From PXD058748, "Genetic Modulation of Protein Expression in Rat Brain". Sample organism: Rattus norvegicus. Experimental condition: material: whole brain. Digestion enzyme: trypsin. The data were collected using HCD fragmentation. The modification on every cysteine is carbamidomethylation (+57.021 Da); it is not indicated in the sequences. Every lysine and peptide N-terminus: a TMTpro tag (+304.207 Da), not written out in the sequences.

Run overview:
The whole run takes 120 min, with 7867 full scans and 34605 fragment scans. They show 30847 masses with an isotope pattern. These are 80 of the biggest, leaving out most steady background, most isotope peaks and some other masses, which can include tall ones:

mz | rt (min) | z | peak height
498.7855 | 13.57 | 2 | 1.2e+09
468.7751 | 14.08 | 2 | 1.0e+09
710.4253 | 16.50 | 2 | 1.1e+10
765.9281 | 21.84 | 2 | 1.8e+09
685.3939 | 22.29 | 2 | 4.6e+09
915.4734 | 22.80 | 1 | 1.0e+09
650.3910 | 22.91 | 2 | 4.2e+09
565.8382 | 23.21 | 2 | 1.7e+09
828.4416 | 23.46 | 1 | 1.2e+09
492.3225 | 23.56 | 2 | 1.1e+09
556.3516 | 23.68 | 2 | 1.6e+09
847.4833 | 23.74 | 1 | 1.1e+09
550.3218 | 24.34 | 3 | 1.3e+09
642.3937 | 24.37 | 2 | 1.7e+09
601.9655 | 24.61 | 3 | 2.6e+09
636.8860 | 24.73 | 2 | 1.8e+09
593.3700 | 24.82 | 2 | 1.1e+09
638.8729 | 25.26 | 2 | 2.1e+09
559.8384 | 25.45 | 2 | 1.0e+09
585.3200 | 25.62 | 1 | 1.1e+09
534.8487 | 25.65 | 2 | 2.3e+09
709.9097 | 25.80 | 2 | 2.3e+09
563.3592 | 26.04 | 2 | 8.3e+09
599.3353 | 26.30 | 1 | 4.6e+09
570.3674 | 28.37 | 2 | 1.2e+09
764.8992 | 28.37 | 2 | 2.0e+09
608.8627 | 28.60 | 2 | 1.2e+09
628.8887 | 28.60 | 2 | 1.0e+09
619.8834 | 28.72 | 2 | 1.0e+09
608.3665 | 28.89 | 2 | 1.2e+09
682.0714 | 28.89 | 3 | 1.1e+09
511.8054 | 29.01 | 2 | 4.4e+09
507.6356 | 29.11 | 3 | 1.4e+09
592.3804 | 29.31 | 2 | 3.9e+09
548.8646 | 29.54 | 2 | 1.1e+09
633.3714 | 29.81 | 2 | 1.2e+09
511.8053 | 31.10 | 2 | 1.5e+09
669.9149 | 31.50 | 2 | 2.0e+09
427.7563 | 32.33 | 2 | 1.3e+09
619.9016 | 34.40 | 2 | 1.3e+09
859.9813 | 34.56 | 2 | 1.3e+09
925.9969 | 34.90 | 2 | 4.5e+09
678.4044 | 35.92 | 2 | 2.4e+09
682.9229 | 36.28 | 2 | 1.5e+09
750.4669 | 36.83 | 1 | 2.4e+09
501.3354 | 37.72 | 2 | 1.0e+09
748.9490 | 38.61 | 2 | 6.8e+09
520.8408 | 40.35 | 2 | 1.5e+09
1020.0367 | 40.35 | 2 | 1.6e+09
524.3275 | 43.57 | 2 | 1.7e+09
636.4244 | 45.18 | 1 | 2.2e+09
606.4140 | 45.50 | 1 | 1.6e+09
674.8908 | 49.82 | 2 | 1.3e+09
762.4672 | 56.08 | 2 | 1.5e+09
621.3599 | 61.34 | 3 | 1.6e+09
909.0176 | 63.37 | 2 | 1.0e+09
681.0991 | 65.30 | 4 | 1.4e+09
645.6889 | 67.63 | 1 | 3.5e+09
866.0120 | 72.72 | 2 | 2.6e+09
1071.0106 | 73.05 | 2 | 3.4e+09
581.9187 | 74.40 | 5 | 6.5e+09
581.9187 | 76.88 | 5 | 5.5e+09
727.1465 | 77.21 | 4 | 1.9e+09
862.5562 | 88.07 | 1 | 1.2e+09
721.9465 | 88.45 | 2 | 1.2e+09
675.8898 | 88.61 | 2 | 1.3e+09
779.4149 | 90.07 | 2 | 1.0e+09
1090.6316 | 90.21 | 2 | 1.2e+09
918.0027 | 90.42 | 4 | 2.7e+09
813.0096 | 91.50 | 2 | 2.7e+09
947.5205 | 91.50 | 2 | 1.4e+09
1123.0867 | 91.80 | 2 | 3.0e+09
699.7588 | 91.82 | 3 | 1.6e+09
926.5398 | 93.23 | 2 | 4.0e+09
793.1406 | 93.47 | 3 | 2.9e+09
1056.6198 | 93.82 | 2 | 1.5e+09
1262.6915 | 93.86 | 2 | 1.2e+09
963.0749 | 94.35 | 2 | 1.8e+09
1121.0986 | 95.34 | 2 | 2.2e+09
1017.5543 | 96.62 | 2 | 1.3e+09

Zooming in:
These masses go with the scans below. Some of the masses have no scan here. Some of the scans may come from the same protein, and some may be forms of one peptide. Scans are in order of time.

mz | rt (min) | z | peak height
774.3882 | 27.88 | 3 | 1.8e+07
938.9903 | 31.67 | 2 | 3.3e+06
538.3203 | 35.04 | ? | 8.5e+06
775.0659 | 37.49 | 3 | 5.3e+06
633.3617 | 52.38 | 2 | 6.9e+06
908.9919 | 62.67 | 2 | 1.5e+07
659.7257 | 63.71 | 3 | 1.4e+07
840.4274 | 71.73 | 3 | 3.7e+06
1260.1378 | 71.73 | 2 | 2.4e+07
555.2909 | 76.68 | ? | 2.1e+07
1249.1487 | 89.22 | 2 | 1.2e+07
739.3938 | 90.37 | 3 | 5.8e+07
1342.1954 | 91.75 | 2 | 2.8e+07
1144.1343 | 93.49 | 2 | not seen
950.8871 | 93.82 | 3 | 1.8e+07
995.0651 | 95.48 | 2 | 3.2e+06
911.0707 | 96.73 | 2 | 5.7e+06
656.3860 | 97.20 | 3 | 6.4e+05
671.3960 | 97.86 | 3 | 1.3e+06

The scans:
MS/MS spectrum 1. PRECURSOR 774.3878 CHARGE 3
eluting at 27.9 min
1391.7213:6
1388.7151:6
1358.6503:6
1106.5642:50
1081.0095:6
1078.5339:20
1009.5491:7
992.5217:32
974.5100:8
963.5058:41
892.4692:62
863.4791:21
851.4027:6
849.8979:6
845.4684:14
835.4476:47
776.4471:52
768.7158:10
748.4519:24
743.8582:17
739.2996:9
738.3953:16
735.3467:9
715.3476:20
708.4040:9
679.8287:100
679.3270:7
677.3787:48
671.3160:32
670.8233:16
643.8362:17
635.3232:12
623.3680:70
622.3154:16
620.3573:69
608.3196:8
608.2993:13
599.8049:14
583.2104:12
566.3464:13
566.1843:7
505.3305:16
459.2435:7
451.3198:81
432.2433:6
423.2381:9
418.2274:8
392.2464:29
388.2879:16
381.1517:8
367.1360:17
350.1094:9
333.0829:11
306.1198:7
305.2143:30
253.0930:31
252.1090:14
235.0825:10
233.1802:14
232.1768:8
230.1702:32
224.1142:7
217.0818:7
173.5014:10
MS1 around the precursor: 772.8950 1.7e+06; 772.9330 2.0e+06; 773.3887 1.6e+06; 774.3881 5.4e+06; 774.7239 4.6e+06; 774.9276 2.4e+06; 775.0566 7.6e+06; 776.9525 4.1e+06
Annotated peaks: int(SE) (217.0818); int(NH-CO) (224.1142); int(NH) (252.1090); int(HD) (253.0930); intact tag (305.2143); int(NHD) (367.1360); int(ENH) (381.1517); b1 (392.2464); y5 2+ (418.2274); y1 (451.3198); b2 (505.3305); y2 (566.3464); y9 2+ (608.2993); b3 (620.3573); b9 2+ (622.3154); y3 (623.3680); b10-H2O 2+ (670.8233); b10-NH3 2+ (671.3160); b4 (677.3787); b10 2+ (679.8287); b11 2+ (715.3476); b12-NH3 2+ (735.3467); y4 (738.3953); b12 2+ (743.8582); a5 (748.4519); prec-NH3 3+ (768.7158); b5 (776.4471); y5 (835.4476); b6-H2O (845.4684); b14 2+ (849.8979); y14 2+ (851.4027); b6 (863.4791); y6 (892.4692); y7 (963.5058); b7-H2O (974.5100); b7 (992.5217); y8 (1078.5339); b8 (1106.5642); b10 (1358.6503)
ID: SLDGVSENHDAGPDGDK
Probability: 0.99
Alternatives: none
Protein: a variant or close relative of Band 4.1-like protein 1 (Epb41l1, Q9WTP0)

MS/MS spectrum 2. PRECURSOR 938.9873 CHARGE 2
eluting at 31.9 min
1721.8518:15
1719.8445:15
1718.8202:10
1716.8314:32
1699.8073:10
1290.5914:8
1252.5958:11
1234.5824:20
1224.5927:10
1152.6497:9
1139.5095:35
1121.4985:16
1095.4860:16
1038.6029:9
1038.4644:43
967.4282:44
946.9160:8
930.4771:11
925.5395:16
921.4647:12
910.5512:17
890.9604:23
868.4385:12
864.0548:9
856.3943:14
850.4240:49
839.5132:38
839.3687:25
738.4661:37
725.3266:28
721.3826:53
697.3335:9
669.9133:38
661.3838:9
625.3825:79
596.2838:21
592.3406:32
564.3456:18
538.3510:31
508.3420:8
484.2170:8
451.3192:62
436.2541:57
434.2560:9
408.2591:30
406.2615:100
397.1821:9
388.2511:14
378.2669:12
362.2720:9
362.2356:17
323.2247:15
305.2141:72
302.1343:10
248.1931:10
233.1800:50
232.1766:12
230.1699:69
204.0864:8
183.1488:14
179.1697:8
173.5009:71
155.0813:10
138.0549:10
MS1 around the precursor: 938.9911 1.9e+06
Annotated peaks: intact tag (305.2141); a1 (408.2591); b1 (436.2541); y1 (451.3192); y2 (538.3510); b2 (596.2838); y3 (625.3825); a3 (697.3335); b3 (725.3266); y4 (738.4661); b4 (839.3687); y5 (839.5132); y6 (910.5512); prec-NH3 2+ (930.4771); b5 (967.4282); b6 (1038.4644); y7 (1038.6029); b7-H2O (1121.4985); b7 (1139.5095); y8 (1152.6497); a8 (1224.5927); b8-H2O (1234.5824); b8 (1252.5958)
ID: MCENQATISSK
Probability: 0.99
Alternatives: none
Protein: Albumin (Alb, P02770)

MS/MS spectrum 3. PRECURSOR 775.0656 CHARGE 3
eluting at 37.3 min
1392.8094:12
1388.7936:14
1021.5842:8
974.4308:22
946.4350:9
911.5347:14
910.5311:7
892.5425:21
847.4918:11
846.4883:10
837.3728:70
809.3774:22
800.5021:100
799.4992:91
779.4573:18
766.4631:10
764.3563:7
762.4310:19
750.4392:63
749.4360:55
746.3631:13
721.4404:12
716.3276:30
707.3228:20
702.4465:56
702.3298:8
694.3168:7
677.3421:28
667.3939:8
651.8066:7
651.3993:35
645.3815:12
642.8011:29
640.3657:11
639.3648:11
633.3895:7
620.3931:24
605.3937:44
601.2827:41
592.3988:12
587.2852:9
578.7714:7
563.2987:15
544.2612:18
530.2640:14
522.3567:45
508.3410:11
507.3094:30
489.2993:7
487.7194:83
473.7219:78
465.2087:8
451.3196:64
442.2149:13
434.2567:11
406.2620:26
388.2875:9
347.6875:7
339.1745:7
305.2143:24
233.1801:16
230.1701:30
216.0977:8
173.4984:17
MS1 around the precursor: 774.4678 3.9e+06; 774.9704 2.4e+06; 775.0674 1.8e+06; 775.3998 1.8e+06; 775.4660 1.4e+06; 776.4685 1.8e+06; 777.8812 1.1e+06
Annotated peaks: int(NT) (216.0977); intact tag (305.2143); a1 (406.2620); b1 (434.2567); y1 (451.3196); b5 2+ (487.7194); y2 (522.3567); b6 2+ (544.2612); b2 (563.2987); b7 2+ (601.2827); y3-H2O (633.3895); b8-H2O 2+ (642.8011); y3 (651.3993); b8 2+ (651.8066); b3 (677.3421); b9-H2O 2+ (707.3228); b9 2+ (716.3276); y4-NH3 (762.4310); b10-NH3 2+ (764.3563); y4 (779.4573); a4 (809.3774); b4 (837.3728); y5 (892.5425); a5 (946.4350); b5 (974.4308); y6 (1021.5842)
ID: EENCHLNTELQEAK
Probability: 0.99
Alternatives: none
Protein: Calcium-binding and coiled-coil domain-containing protein 1 (Calcoco1, Q66HR5)
Likely also present: TTIEPPPGK, charge 2, m/z 774.47; its peaks: b2 (507.3094); y2 (508.3410); y3 (605.3937); b3 (620.3931); y4 (702.4465); b4 (749.4360); y5 (799.4992); b5 (846.4883)

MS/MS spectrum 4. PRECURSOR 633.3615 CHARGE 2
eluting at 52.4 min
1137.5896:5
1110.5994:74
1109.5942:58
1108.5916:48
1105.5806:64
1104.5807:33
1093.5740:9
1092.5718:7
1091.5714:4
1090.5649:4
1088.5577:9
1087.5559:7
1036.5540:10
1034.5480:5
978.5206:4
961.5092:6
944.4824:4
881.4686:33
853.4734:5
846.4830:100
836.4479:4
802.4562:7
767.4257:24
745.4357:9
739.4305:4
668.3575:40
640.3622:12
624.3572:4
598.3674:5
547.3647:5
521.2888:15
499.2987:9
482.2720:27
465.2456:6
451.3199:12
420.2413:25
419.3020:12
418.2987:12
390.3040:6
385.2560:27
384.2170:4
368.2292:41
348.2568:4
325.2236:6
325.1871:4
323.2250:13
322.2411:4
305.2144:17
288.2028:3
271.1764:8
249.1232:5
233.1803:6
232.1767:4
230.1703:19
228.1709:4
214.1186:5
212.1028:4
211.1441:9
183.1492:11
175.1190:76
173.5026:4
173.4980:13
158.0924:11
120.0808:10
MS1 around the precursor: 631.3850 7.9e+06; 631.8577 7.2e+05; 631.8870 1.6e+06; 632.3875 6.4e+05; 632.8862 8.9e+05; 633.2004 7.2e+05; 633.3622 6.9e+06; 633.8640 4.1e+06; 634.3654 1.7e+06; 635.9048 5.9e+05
Annotated peaks: F immonium (120.0808); y1-NH3 (158.0924); y1 (175.1190); int(PL-CO) (183.1492); int(PL) (211.1441); int(NP) (212.1028); int(VN) (214.1186); int(FT) (249.1232); y2-NH3 (271.1764); y2 (288.2028); intact tag (305.2144); int(NPL) (325.1871); y3-NH3 (368.2292); y3 (385.2560); b1 (420.2413); y4-NH3 (482.2720); y4 (499.2987); y5 (598.3674); prec-H2O 2+ (624.3572); a3 (640.3622); b3 (668.3575); a4 (739.4305); b4 (767.4257); y7 (846.4830); a5 (853.4734); b5 (881.4686); b6 (978.5206)
ID: DFTVNPLR
Probability: 0.70
Alternatives: none

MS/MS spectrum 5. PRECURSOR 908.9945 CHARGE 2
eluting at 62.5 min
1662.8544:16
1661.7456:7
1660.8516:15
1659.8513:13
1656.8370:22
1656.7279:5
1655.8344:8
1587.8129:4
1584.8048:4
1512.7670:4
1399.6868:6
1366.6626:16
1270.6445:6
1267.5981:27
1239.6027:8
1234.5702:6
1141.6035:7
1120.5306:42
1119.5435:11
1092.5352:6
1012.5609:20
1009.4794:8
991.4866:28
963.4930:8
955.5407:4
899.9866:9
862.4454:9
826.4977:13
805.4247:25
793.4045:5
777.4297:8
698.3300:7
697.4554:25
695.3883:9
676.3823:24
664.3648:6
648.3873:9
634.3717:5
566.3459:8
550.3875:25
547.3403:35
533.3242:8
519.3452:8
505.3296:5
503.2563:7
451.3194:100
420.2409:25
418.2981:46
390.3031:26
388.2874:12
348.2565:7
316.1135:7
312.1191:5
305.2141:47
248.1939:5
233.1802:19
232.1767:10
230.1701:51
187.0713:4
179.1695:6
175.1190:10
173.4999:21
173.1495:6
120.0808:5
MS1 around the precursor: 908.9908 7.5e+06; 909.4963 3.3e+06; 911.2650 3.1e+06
Annotated peaks: F immonium (120.0808); int(EG) (187.0713); intact tag (305.2141); int(EEG) (316.1135); a1 (390.3031); b1 (418.2981); y1 (451.3194); a2 (519.3452); b2 (547.3403); y2 (550.3875); a3 (648.3873); b3 (676.3823); y3 (697.4554); a4 (777.4297); b4 (805.4247); y4 (826.4977); b5 (862.4454); prec-H2O 2+ (899.9866); y5 (955.5407); a6 (963.4930); b6 (991.4866); y6 (1012.5609); a7 (1092.5352); b7 (1120.5306); y7 (1141.6035); a8 (1239.6027); b8 (1267.5981); y8 (1270.6445); b9 (1366.6626); y9 (1399.6868)
ID: LEEEGEEFVK
Probability: 0.99
Alternatives: none
Protein: Sterol carrier protein 2 (Scp2, P11915)

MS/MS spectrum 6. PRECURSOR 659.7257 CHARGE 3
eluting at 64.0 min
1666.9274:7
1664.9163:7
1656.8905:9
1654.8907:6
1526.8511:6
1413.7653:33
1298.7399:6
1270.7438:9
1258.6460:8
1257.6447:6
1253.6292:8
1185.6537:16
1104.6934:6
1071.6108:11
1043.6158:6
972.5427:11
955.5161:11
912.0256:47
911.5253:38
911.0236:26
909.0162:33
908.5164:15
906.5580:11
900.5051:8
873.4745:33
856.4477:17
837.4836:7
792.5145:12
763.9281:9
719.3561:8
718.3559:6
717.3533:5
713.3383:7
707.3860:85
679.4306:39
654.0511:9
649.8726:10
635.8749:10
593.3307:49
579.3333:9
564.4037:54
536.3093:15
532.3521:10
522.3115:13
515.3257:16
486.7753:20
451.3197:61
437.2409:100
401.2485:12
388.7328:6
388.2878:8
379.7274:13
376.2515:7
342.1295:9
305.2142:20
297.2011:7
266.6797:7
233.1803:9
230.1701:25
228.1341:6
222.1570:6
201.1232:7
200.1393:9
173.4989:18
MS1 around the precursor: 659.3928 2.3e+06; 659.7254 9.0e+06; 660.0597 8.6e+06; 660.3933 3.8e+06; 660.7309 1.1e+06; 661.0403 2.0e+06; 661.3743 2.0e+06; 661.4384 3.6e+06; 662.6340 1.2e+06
Annotated peaks: int(NL-CO) (200.1393); int(NL) (228.1341); b2 2+ (266.6797); intact tag (305.2142); int(PED) (342.1295); b1 (376.2515); b4 2+ (379.7274); b5 2+ (437.2409); y1 (451.3197); b6 2+ (486.7753); b2-NH3 (515.3257); b2 (532.3521); b7 2+ (536.3093); y2 (564.4037); b8 2+ (593.3307); b9 2+ (649.8726); prec-NH3 3+ (654.0511); y3 (679.4306); b10 2+ (707.3860); b11 2+ (763.9281); y4 (792.5145); b5-NH3 (856.4477); b5 (873.4745); y5 (906.5580); b6-NH3 (955.5161); b6 (972.5427); a7 (1043.6158); b7 (1071.6108); y7 (1104.6934); b8 (1185.6537); a9 (1270.7438); b9 (1298.7399); b10 (1413.7653); b11 (1526.8511)
ID: ARPEDVVNLDLK
Probability: 0.99
Alternatives: none
Protein: Parvin, beta (Parvb, A0A8I5Y6N4)

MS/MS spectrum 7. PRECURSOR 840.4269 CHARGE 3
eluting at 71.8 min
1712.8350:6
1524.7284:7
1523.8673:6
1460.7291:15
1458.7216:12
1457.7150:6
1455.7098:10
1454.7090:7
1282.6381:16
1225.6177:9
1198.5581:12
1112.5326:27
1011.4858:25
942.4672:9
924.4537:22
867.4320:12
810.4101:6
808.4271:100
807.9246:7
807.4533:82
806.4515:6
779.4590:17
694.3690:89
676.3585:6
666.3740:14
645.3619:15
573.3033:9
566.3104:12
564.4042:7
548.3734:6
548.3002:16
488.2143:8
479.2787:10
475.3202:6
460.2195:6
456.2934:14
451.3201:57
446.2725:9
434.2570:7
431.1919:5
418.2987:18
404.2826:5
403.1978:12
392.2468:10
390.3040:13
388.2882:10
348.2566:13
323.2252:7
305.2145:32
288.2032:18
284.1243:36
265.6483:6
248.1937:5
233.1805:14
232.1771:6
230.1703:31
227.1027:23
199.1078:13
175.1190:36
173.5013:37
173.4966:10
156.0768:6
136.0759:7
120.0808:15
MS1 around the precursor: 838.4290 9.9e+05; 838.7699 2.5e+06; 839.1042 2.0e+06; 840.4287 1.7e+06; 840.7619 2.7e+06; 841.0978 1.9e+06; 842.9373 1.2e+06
Annotated peaks: F immonium (120.0808); Y immonium (136.0759); y1 (175.1190); int(PEG) (284.1243); intact tag (305.2145); b1 (392.2468); int(PEGF) (431.1919); y4 (446.2725); b2 (479.2787); int(PEGFG) (488.2143); b3-H2O (548.3002); b3 (566.3104); a4 (666.3740); b4-H2O (676.3585); b4 (694.3690); a5 (779.4590); b5 (807.4533); y7 (810.4101); y8 (867.4320); y9 (924.4537); y10 (1011.4858); y11 (1112.5326); y12 (1225.6177); y13 (1282.6381); y17 (1712.8350)
ID: SSSQIPEGFGLTSGGSNYSLAR
Probability: 0.99
Alternatives: none
Protein: WD repeat-containing protein 7 (Wdr7, Q9ERH3)

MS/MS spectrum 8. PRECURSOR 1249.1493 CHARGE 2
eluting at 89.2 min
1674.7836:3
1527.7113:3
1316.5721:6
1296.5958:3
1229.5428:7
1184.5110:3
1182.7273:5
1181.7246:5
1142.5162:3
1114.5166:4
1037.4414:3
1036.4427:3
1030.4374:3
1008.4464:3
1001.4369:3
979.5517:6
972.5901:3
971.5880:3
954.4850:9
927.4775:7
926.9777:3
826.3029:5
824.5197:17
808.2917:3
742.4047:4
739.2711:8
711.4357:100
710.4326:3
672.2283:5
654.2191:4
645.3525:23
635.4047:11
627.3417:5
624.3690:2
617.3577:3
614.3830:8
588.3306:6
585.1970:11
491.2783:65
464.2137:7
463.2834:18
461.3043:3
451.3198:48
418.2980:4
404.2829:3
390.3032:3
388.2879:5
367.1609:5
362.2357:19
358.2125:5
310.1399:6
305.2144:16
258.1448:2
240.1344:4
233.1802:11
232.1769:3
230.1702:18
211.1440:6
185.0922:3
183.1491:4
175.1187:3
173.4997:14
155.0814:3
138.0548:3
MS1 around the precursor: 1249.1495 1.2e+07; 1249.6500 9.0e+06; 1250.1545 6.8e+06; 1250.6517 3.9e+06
Annotated peaks: int(PG) (155.0814); int(PL-CO) (183.1491); int(SP) (185.0922); int(PL) (211.1440); intact tag (305.2144); int(PPD) (310.1399); int(PLF) (358.2125); b1 (362.2357); int(GPPD) (367.1609); y1 (451.3198); a2 (463.2834); int(PGPPD) (464.2137); b2 (491.2783); int(PPDCD) (585.1970); b3 (588.3306); y2 (614.3830); a4 (617.3577); b4-H2O (627.3417); b4 (645.3525); int(PPDCDS) (672.2283); y3 (711.4357); b5 (742.4047); y4 (824.5197); y13 2+ (926.9777); b7 (954.4850); y5 (971.5880); y5 isotope (972.5901); b8 (1114.5166); y7 (1181.7246); y7 isotope (1182.7273); b9 (1229.5428); b10 (1316.5721)
ID: GEPGPPDCDSPLFLPYK
Probability: 0.99
Alternatives: none
Protein: Ribosome-binding protein 1 (Rrbp1, F1M853)

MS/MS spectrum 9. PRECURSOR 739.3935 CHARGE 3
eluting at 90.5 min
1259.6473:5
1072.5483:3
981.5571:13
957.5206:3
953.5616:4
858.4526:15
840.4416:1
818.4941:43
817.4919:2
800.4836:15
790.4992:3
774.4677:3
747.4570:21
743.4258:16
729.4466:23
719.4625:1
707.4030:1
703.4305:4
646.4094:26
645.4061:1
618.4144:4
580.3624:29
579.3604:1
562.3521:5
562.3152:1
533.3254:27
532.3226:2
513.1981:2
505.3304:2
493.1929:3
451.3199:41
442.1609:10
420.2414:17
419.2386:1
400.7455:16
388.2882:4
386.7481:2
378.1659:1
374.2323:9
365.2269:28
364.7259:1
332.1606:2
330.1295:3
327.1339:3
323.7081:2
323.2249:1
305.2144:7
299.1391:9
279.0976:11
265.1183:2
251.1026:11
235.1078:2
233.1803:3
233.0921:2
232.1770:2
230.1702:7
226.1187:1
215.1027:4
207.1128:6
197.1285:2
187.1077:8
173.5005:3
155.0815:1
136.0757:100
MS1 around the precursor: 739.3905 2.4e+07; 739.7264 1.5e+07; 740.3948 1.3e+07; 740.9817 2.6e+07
Annotated peaks: Y immonium (136.0757); int(DV-CO) (187.1077); int(AY-CO) (207.1128); int(DV) (215.1027); int(AY) (235.1078); int(YD-CO) (251.1026); int(YD) (279.0976); int(YY-CO) (299.1391); intact tag (305.2144); int(YY) (327.1339); int(DVD) (330.1295); int(YDV) (378.1659); b1 (420.2414); int(YYD) (442.1609); y1 (451.3199); int(YDVD) (493.1929); a2 (505.3304); int(AYYD) (513.1981); b2 (533.3254); y2-H2O (562.3521); y2 (580.3624); a3 (618.4144); b3 (646.4094); a4 (719.4625); b4-H2O (729.4466); y3 (743.4258); b4 (747.4570); a5 (790.4992); b5-H2O (800.4836); b5 (818.4941); y4-H2O (840.4416); y4 (858.4526); a6 (953.5616); y5 (957.5206); b6 (981.5571); y6 (1072.5483); b8 (1259.6473)
ID: DLLTAYYDVDYEK
Probability: 0.99
Alternatives: none
Protein: Protein disulfide-isomerase A3 (Pdia3, P11598)

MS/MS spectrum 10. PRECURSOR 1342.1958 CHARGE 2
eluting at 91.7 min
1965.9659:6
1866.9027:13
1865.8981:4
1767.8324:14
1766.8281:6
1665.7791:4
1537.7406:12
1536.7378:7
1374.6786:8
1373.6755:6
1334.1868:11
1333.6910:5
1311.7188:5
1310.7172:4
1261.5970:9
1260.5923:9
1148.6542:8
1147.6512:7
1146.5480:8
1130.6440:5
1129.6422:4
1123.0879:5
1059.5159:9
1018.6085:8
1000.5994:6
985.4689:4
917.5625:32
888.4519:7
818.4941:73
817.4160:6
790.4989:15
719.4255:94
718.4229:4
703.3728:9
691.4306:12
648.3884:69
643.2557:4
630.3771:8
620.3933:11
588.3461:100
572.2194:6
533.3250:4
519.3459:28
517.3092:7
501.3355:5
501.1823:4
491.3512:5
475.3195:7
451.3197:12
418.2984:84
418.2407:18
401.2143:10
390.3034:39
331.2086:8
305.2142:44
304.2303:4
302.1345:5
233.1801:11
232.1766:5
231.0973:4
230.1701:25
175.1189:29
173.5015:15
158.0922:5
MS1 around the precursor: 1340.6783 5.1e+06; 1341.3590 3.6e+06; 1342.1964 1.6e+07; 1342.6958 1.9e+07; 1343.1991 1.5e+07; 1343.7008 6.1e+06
Annotated peaks: y1-NH3 (158.0922); y1 (175.1189); int(TE) (231.0973); int(TEA) (302.1345); intact tag (305.2142); y3 (331.2086); a1 (390.3034); y4-NH3 (401.2143); y4 (418.2407); b1 (418.2984); a2 (491.3512); b2-H2O (501.3355); y5 (517.3092); b2 (519.3459); y6 (588.3461); a3 (620.3933); b3-H2O (630.3771); b3 (648.3884); a4 (691.4306); y7 (703.3728); b4 (719.4255); a5 (790.4989); y8 (817.4160); b5 (818.4941); y9 (888.4519); b6 (917.5625); y10-NH3 (985.4689); b7-H2O (1000.5994); b7 (1018.6085); y11 (1059.5159); b8-H2O (1129.6422); b8-H2O isotope (1130.6440); y12 (1146.5480); b8 (1147.6512); b8 isotope (1148.6542); y13 (1260.5923); y13 isotope (1261.5970); b9 (1310.7172); b9 isotope (1311.7188); prec-NH3 2+ (1333.6910); prec-NH3 2+ isotope (1334.1868); y14 (1373.6755); y14 isotope (1374.6786); y15 (1536.7378); y15 isotope (1537.7406); y16 (1665.7791); y17 (1766.8281); y18 (1865.8981)
ID: LTEAVVTEYLNSGNANDAVSGVR
Probability: 0.99
Alternatives: none
Protein: Eukaryotic translation initiation factor 4 gamma 2 (Eif4g2, A0ABZ3NNC4)

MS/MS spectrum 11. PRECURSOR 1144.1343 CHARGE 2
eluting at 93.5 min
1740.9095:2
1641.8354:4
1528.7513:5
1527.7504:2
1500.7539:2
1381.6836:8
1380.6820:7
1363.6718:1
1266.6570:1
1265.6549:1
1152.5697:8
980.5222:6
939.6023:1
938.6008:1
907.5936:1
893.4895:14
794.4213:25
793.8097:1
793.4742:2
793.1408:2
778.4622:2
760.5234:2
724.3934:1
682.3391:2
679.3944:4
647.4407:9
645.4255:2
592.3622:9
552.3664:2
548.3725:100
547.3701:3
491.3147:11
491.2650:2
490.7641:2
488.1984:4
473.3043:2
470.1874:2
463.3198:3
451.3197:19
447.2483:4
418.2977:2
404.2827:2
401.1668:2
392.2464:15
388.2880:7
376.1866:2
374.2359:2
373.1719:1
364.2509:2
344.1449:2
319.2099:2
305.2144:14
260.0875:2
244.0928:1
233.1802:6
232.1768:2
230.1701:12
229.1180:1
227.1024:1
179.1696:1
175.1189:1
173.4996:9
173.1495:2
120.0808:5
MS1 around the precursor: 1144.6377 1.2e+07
Annotated peaks: F immonium (120.0808); int(DL) (229.1180); int(SGD) (260.0875); intact tag (305.2144); int(DLD) (344.1449); a1 (364.2509); int(SGDL) (373.1719); int(LDF) (376.1866); b1 (392.2464); int(GDLD) (401.1668); y1 (451.3197); a2 (463.3198); b2-H2O (473.3043); b2 (491.3147); y2 (548.3725); b3 (592.3622); y3 (647.4407); b4 (679.3944); y4 (760.5234); b5 (794.4213); b6 (893.4895); y5 (907.5936); b7 (980.5222); b9 (1152.5697); b10 (1265.6549); b10 isotope (1266.6570); b11 (1380.6820); b11 isotope (1381.6836); b12 (1527.7504)
ID: SVTSDVSGDLDFLVPK
Probability: 0.99
Alternatives: none
Protein: Zinc finger protein 638 (Zfp638, A0ABK0LYF2)

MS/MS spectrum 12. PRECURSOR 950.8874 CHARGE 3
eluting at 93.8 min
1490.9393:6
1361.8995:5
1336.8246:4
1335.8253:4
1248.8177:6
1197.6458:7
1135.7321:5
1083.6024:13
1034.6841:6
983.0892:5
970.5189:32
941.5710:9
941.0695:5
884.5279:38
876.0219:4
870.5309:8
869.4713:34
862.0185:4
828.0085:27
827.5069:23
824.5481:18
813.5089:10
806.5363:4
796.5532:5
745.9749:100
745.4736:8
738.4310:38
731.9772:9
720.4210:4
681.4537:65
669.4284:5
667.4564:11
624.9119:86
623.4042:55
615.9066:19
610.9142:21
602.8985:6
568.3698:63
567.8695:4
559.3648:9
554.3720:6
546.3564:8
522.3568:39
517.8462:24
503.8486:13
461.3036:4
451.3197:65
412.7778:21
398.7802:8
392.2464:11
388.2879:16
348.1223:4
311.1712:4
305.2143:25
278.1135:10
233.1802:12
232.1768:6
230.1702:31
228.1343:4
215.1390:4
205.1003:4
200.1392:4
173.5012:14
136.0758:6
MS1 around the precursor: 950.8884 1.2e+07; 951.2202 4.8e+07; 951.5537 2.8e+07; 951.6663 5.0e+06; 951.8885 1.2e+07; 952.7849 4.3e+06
Annotated peaks: Y immonium (136.0758); int(NL-CO) (200.1392); int(LT) (215.1390); int(NL) (228.1343); int(YN) (278.1135); intact tag (305.2143); int(TMD) (348.1223); b1 (392.2464); b2 2+ (412.7778); y1 (451.3197); b3 2+ (461.3036); b4 2+ (517.8462); y2 (522.3568); b5-H2O 2+ (559.3648); b5 2+ (568.3698); b6-H2O 2+ (615.9066); y3 (623.4042); b6 2+ (624.9119); b7 2+ (681.4537); y4-H2O (720.4210); y4 (738.4310); b8 2+ (745.9749); a2 (796.5532); b2-H2O (806.5363); b2 (824.5481); b9 2+ (827.5069); b9 2+ isotope (828.0085); y5 (869.4713); b10-NH3 2+ (876.0219); b10 2+ (884.5279); b11 2+ (941.0695); b11 2+ isotope (941.5710); y6 (970.5189); b12-NH3 2+ (983.0892); b4 (1034.6841); y7 (1083.6024); b5 (1135.7321); y8 (1197.6458); b6 (1248.8177); b7 (1361.8995); b8 (1490.9393)
ID: SKPLTLLEYNLTMDTAK
Probability: 0.99
Alternatives: none
Protein: WD repeat-containing protein 7 (Wdr7, Q9ERH3)

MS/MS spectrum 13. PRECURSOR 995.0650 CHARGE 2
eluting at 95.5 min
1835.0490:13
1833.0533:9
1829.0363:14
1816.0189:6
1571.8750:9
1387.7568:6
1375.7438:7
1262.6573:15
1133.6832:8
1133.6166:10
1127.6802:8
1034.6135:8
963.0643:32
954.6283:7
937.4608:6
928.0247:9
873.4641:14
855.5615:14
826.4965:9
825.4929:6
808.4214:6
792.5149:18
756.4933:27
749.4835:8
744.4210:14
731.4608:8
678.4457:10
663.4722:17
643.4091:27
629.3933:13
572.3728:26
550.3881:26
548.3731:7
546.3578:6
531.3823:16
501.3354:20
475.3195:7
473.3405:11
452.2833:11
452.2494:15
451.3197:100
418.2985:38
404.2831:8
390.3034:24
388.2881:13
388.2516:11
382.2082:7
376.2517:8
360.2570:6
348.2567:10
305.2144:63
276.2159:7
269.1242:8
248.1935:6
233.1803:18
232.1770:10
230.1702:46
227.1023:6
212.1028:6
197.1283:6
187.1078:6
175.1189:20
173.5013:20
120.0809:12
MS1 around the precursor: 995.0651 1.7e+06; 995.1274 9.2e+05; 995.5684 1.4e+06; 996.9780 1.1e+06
Annotated peaks: F immonium (120.0809); intact tag (305.2144); y1 (451.3197); b1 (452.2494); b2-CH4SO (501.3354); y2 (550.3881); b3-CH4SO (629.3933); y3 (663.4722); b4-CH4SO (744.4210); y4 (792.5149); b4 (808.4214); b5-CH4SO (873.4641); b5 (937.4608); prec-CH4SO 2+ (963.0643); b7-CH4SO (1133.6166); b8-CH4SO (1262.6573); b9-CH4SO (1375.7438)
ID: M[Oxidation]LQDEFLELVK
Probability: 0.99
Alternatives: none
Protein: Protein SERAC1 (Serac1, A0ABK0L0E4)

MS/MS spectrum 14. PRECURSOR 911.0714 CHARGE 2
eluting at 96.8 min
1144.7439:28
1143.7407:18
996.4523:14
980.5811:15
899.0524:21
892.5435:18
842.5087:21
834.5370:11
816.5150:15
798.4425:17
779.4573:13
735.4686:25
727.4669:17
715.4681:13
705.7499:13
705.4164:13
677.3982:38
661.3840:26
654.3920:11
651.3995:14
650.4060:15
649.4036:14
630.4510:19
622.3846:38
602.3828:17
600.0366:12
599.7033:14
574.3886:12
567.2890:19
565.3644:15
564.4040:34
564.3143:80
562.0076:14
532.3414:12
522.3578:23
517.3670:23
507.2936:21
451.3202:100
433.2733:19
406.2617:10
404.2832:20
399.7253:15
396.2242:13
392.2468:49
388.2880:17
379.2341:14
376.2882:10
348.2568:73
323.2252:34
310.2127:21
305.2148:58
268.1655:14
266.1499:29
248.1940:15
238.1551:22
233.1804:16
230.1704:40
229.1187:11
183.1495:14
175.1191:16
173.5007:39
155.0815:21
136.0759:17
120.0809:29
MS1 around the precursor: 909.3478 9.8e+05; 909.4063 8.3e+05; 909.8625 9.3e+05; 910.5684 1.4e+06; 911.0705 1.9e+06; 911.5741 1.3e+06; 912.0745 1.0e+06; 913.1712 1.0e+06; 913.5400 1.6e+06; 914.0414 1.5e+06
Annotated peaks: intact tag (305.2148); b1 (392.2468); y1 (451.3202); y2 (522.3578); a3 (574.3886); b3 (602.3828); y3 (651.3995); b4 (715.4681); y4 (779.4573); b5 (816.5150); y5 (892.5435)
ID: SPILTLIQEAK
Probability: 0.99
Alternatives: none
Protein: PDZ domain-containing protein 2 (Pdzd2, Q9QZR8)

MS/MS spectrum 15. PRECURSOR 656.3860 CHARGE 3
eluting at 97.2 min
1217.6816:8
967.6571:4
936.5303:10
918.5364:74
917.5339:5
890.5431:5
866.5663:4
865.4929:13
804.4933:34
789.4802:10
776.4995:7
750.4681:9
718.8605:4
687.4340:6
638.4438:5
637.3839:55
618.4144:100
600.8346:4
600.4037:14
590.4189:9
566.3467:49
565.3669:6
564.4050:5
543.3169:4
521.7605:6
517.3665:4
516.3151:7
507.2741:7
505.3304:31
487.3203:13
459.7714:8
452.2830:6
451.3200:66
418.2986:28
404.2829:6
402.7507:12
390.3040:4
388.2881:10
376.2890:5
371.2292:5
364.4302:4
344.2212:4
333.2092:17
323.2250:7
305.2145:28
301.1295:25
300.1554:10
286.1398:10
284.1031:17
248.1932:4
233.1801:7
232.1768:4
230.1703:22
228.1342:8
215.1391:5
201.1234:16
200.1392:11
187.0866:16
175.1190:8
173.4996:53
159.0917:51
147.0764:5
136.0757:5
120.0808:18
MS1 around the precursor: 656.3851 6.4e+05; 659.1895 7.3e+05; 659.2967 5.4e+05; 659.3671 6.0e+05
Annotated peaks: W immonium (159.0917); int(NI-CO) (200.1392); int(SI) (201.1234); int(NI) (228.1342); int(IAD) (300.1554); int(WN) (301.1295); intact tag (305.2145); a1 (390.3040); b1 (418.2986); y1 (451.3200); b2-H2O (487.3203); b2 (505.3304); y2 (566.3467); a3 (590.4189); b3-H2O (600.4037); b3 (618.4144); y3 (637.3839); y4 (750.4681); a4 (776.4995); b4 (804.4933); y5 (865.4929); a5 (890.5431); b5 (918.5364); y6 (936.5303); b8 (1217.6816)
ID: LSIWNIADIADK
Probability: 0.99
Alternatives: none
Protein: WD repeat-containing protein 7 (Wdr7, Q9ERH3)

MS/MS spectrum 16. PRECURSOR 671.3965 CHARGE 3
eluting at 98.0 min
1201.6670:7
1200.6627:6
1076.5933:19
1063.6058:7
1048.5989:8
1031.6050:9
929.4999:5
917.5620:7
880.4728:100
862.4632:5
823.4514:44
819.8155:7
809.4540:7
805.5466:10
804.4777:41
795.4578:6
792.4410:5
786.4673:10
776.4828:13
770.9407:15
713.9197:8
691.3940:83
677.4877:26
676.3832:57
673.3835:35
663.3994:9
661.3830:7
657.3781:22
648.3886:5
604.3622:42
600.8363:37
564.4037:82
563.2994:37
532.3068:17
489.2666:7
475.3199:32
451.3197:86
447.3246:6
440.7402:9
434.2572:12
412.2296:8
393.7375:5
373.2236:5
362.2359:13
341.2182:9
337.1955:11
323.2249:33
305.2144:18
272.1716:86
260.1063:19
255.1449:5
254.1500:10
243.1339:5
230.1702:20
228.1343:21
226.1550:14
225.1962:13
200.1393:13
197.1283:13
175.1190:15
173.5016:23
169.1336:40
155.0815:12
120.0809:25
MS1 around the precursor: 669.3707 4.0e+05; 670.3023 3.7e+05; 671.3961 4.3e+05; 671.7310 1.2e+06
Annotated peaks: F immonium (120.0809); int(GPV) (254.1500); intact tag (305.2144); b1 (434.2572); y1 (451.3197); b2 (563.2994); y2 (564.4037); a3 (648.3886); b3 (676.3832); y3 (677.4877); a4 (795.4578); y4 (805.5466); b4 (823.4514); b5-H2O (862.4632); b5 (880.4728); a7 (1048.5989); b7 (1076.5933)
ID: EEIFGPVMQILK
Probability: 0.99
Alternatives: none
Protein: Aldehyde dehydrogenase, mitochondrial (Aldh2, P11884)

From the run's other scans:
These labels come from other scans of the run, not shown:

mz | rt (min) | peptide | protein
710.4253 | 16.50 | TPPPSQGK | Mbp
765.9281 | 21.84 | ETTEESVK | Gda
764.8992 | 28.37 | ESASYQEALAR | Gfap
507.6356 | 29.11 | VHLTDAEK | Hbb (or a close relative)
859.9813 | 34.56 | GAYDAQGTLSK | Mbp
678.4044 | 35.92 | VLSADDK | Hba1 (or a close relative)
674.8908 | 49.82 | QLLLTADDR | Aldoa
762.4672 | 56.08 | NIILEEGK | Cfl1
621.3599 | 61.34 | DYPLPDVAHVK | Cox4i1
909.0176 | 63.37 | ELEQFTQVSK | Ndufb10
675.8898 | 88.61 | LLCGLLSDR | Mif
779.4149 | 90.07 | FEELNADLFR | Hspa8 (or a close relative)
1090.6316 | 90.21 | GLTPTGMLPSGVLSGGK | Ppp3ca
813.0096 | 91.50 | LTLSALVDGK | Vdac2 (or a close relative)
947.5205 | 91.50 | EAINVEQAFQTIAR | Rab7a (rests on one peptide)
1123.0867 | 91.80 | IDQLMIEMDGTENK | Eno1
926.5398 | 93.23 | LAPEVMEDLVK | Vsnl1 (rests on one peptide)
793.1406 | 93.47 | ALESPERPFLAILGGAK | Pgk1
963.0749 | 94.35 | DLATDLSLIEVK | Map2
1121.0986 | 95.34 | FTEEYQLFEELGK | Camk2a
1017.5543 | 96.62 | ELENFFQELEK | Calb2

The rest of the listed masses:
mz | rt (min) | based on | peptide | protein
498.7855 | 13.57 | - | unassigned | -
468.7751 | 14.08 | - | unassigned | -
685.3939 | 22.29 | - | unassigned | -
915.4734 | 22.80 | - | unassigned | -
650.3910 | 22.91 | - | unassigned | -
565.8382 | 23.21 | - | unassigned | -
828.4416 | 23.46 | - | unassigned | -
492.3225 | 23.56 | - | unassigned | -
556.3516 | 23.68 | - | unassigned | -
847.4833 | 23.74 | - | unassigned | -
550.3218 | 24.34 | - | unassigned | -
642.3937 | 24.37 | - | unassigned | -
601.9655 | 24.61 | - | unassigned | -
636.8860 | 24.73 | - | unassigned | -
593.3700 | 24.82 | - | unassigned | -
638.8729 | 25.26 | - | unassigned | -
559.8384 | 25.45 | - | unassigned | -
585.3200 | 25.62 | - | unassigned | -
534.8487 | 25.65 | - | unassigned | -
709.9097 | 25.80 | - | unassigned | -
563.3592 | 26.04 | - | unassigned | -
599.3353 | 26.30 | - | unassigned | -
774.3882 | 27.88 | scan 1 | SLDGVSENHDAGPDGDK | a variant or close relative of Epb41l1
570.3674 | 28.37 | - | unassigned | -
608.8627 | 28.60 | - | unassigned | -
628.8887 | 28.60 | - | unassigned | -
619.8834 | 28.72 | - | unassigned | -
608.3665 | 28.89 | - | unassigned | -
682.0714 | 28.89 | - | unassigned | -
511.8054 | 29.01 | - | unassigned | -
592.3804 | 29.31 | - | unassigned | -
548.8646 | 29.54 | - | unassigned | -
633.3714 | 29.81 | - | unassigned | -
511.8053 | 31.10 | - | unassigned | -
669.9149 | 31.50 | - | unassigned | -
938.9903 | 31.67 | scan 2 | MCENQATISSK | Alb
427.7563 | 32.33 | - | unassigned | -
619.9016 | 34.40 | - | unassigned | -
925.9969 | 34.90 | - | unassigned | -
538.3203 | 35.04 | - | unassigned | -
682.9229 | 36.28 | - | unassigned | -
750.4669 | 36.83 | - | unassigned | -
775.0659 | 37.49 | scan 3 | EENCHLNTELQEAK | Calcoco1
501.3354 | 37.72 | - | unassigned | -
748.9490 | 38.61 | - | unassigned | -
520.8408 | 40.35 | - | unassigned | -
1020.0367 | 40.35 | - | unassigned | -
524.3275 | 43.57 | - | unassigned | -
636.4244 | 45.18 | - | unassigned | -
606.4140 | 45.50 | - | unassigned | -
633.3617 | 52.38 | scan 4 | DFTVNPLR (uncertain) | -
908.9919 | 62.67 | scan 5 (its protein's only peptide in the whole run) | LEEEGEEFVK | Scp2 (rests on one peptide)
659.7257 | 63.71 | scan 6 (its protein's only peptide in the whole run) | ARPEDVVNLDLK | Parvb (rests on one peptide)
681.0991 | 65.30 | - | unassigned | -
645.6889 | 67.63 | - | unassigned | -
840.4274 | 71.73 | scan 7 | SSSQIPEGFGLTSGGSNYSLAR | Wdr7
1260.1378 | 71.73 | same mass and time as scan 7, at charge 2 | SSSQIPEGFGLTSGGSNYSLAR | Wdr7
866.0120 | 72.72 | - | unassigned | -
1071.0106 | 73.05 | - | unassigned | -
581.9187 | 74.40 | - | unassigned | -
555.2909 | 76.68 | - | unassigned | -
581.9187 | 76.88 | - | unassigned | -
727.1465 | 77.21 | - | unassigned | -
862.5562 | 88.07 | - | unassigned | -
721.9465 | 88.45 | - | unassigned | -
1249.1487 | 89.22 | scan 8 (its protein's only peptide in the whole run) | GEPGPPDCDSPLFLPYK | Rrbp1 (rests on one peptide)
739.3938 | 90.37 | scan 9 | DLLTAYYDVDYEK | Pdia3
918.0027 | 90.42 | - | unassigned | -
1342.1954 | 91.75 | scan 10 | LTEAVVTEYLNSGNANDAVSGVR | Eif4g2
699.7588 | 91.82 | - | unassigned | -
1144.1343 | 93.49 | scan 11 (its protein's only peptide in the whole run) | SVTSDVSGDLDFLVPK | Zfp638 (rests on one peptide)
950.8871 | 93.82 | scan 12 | SKPLTLLEYNLTMDTAK | Wdr7
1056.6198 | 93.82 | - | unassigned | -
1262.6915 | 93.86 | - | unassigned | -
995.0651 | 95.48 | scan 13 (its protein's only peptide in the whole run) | M[Oxidation]LQDEFLELVK | Serac1 (rests on one peptide)
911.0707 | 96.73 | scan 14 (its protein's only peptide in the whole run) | SPILTLIQEAK | Pdzd2 (rests on one peptide)
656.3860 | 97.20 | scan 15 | LSIWNIADIADK | Wdr7
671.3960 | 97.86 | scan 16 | EEIFGPVMQILK | Aldh2

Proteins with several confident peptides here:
- Scans 7, 12 and 15: 3 peptides of WD repeat-containing protein 7 (Wdr7, Q9ERH3). These scans cover residues 353-364, 785-801 and 1150-1171 of its 1488 residues.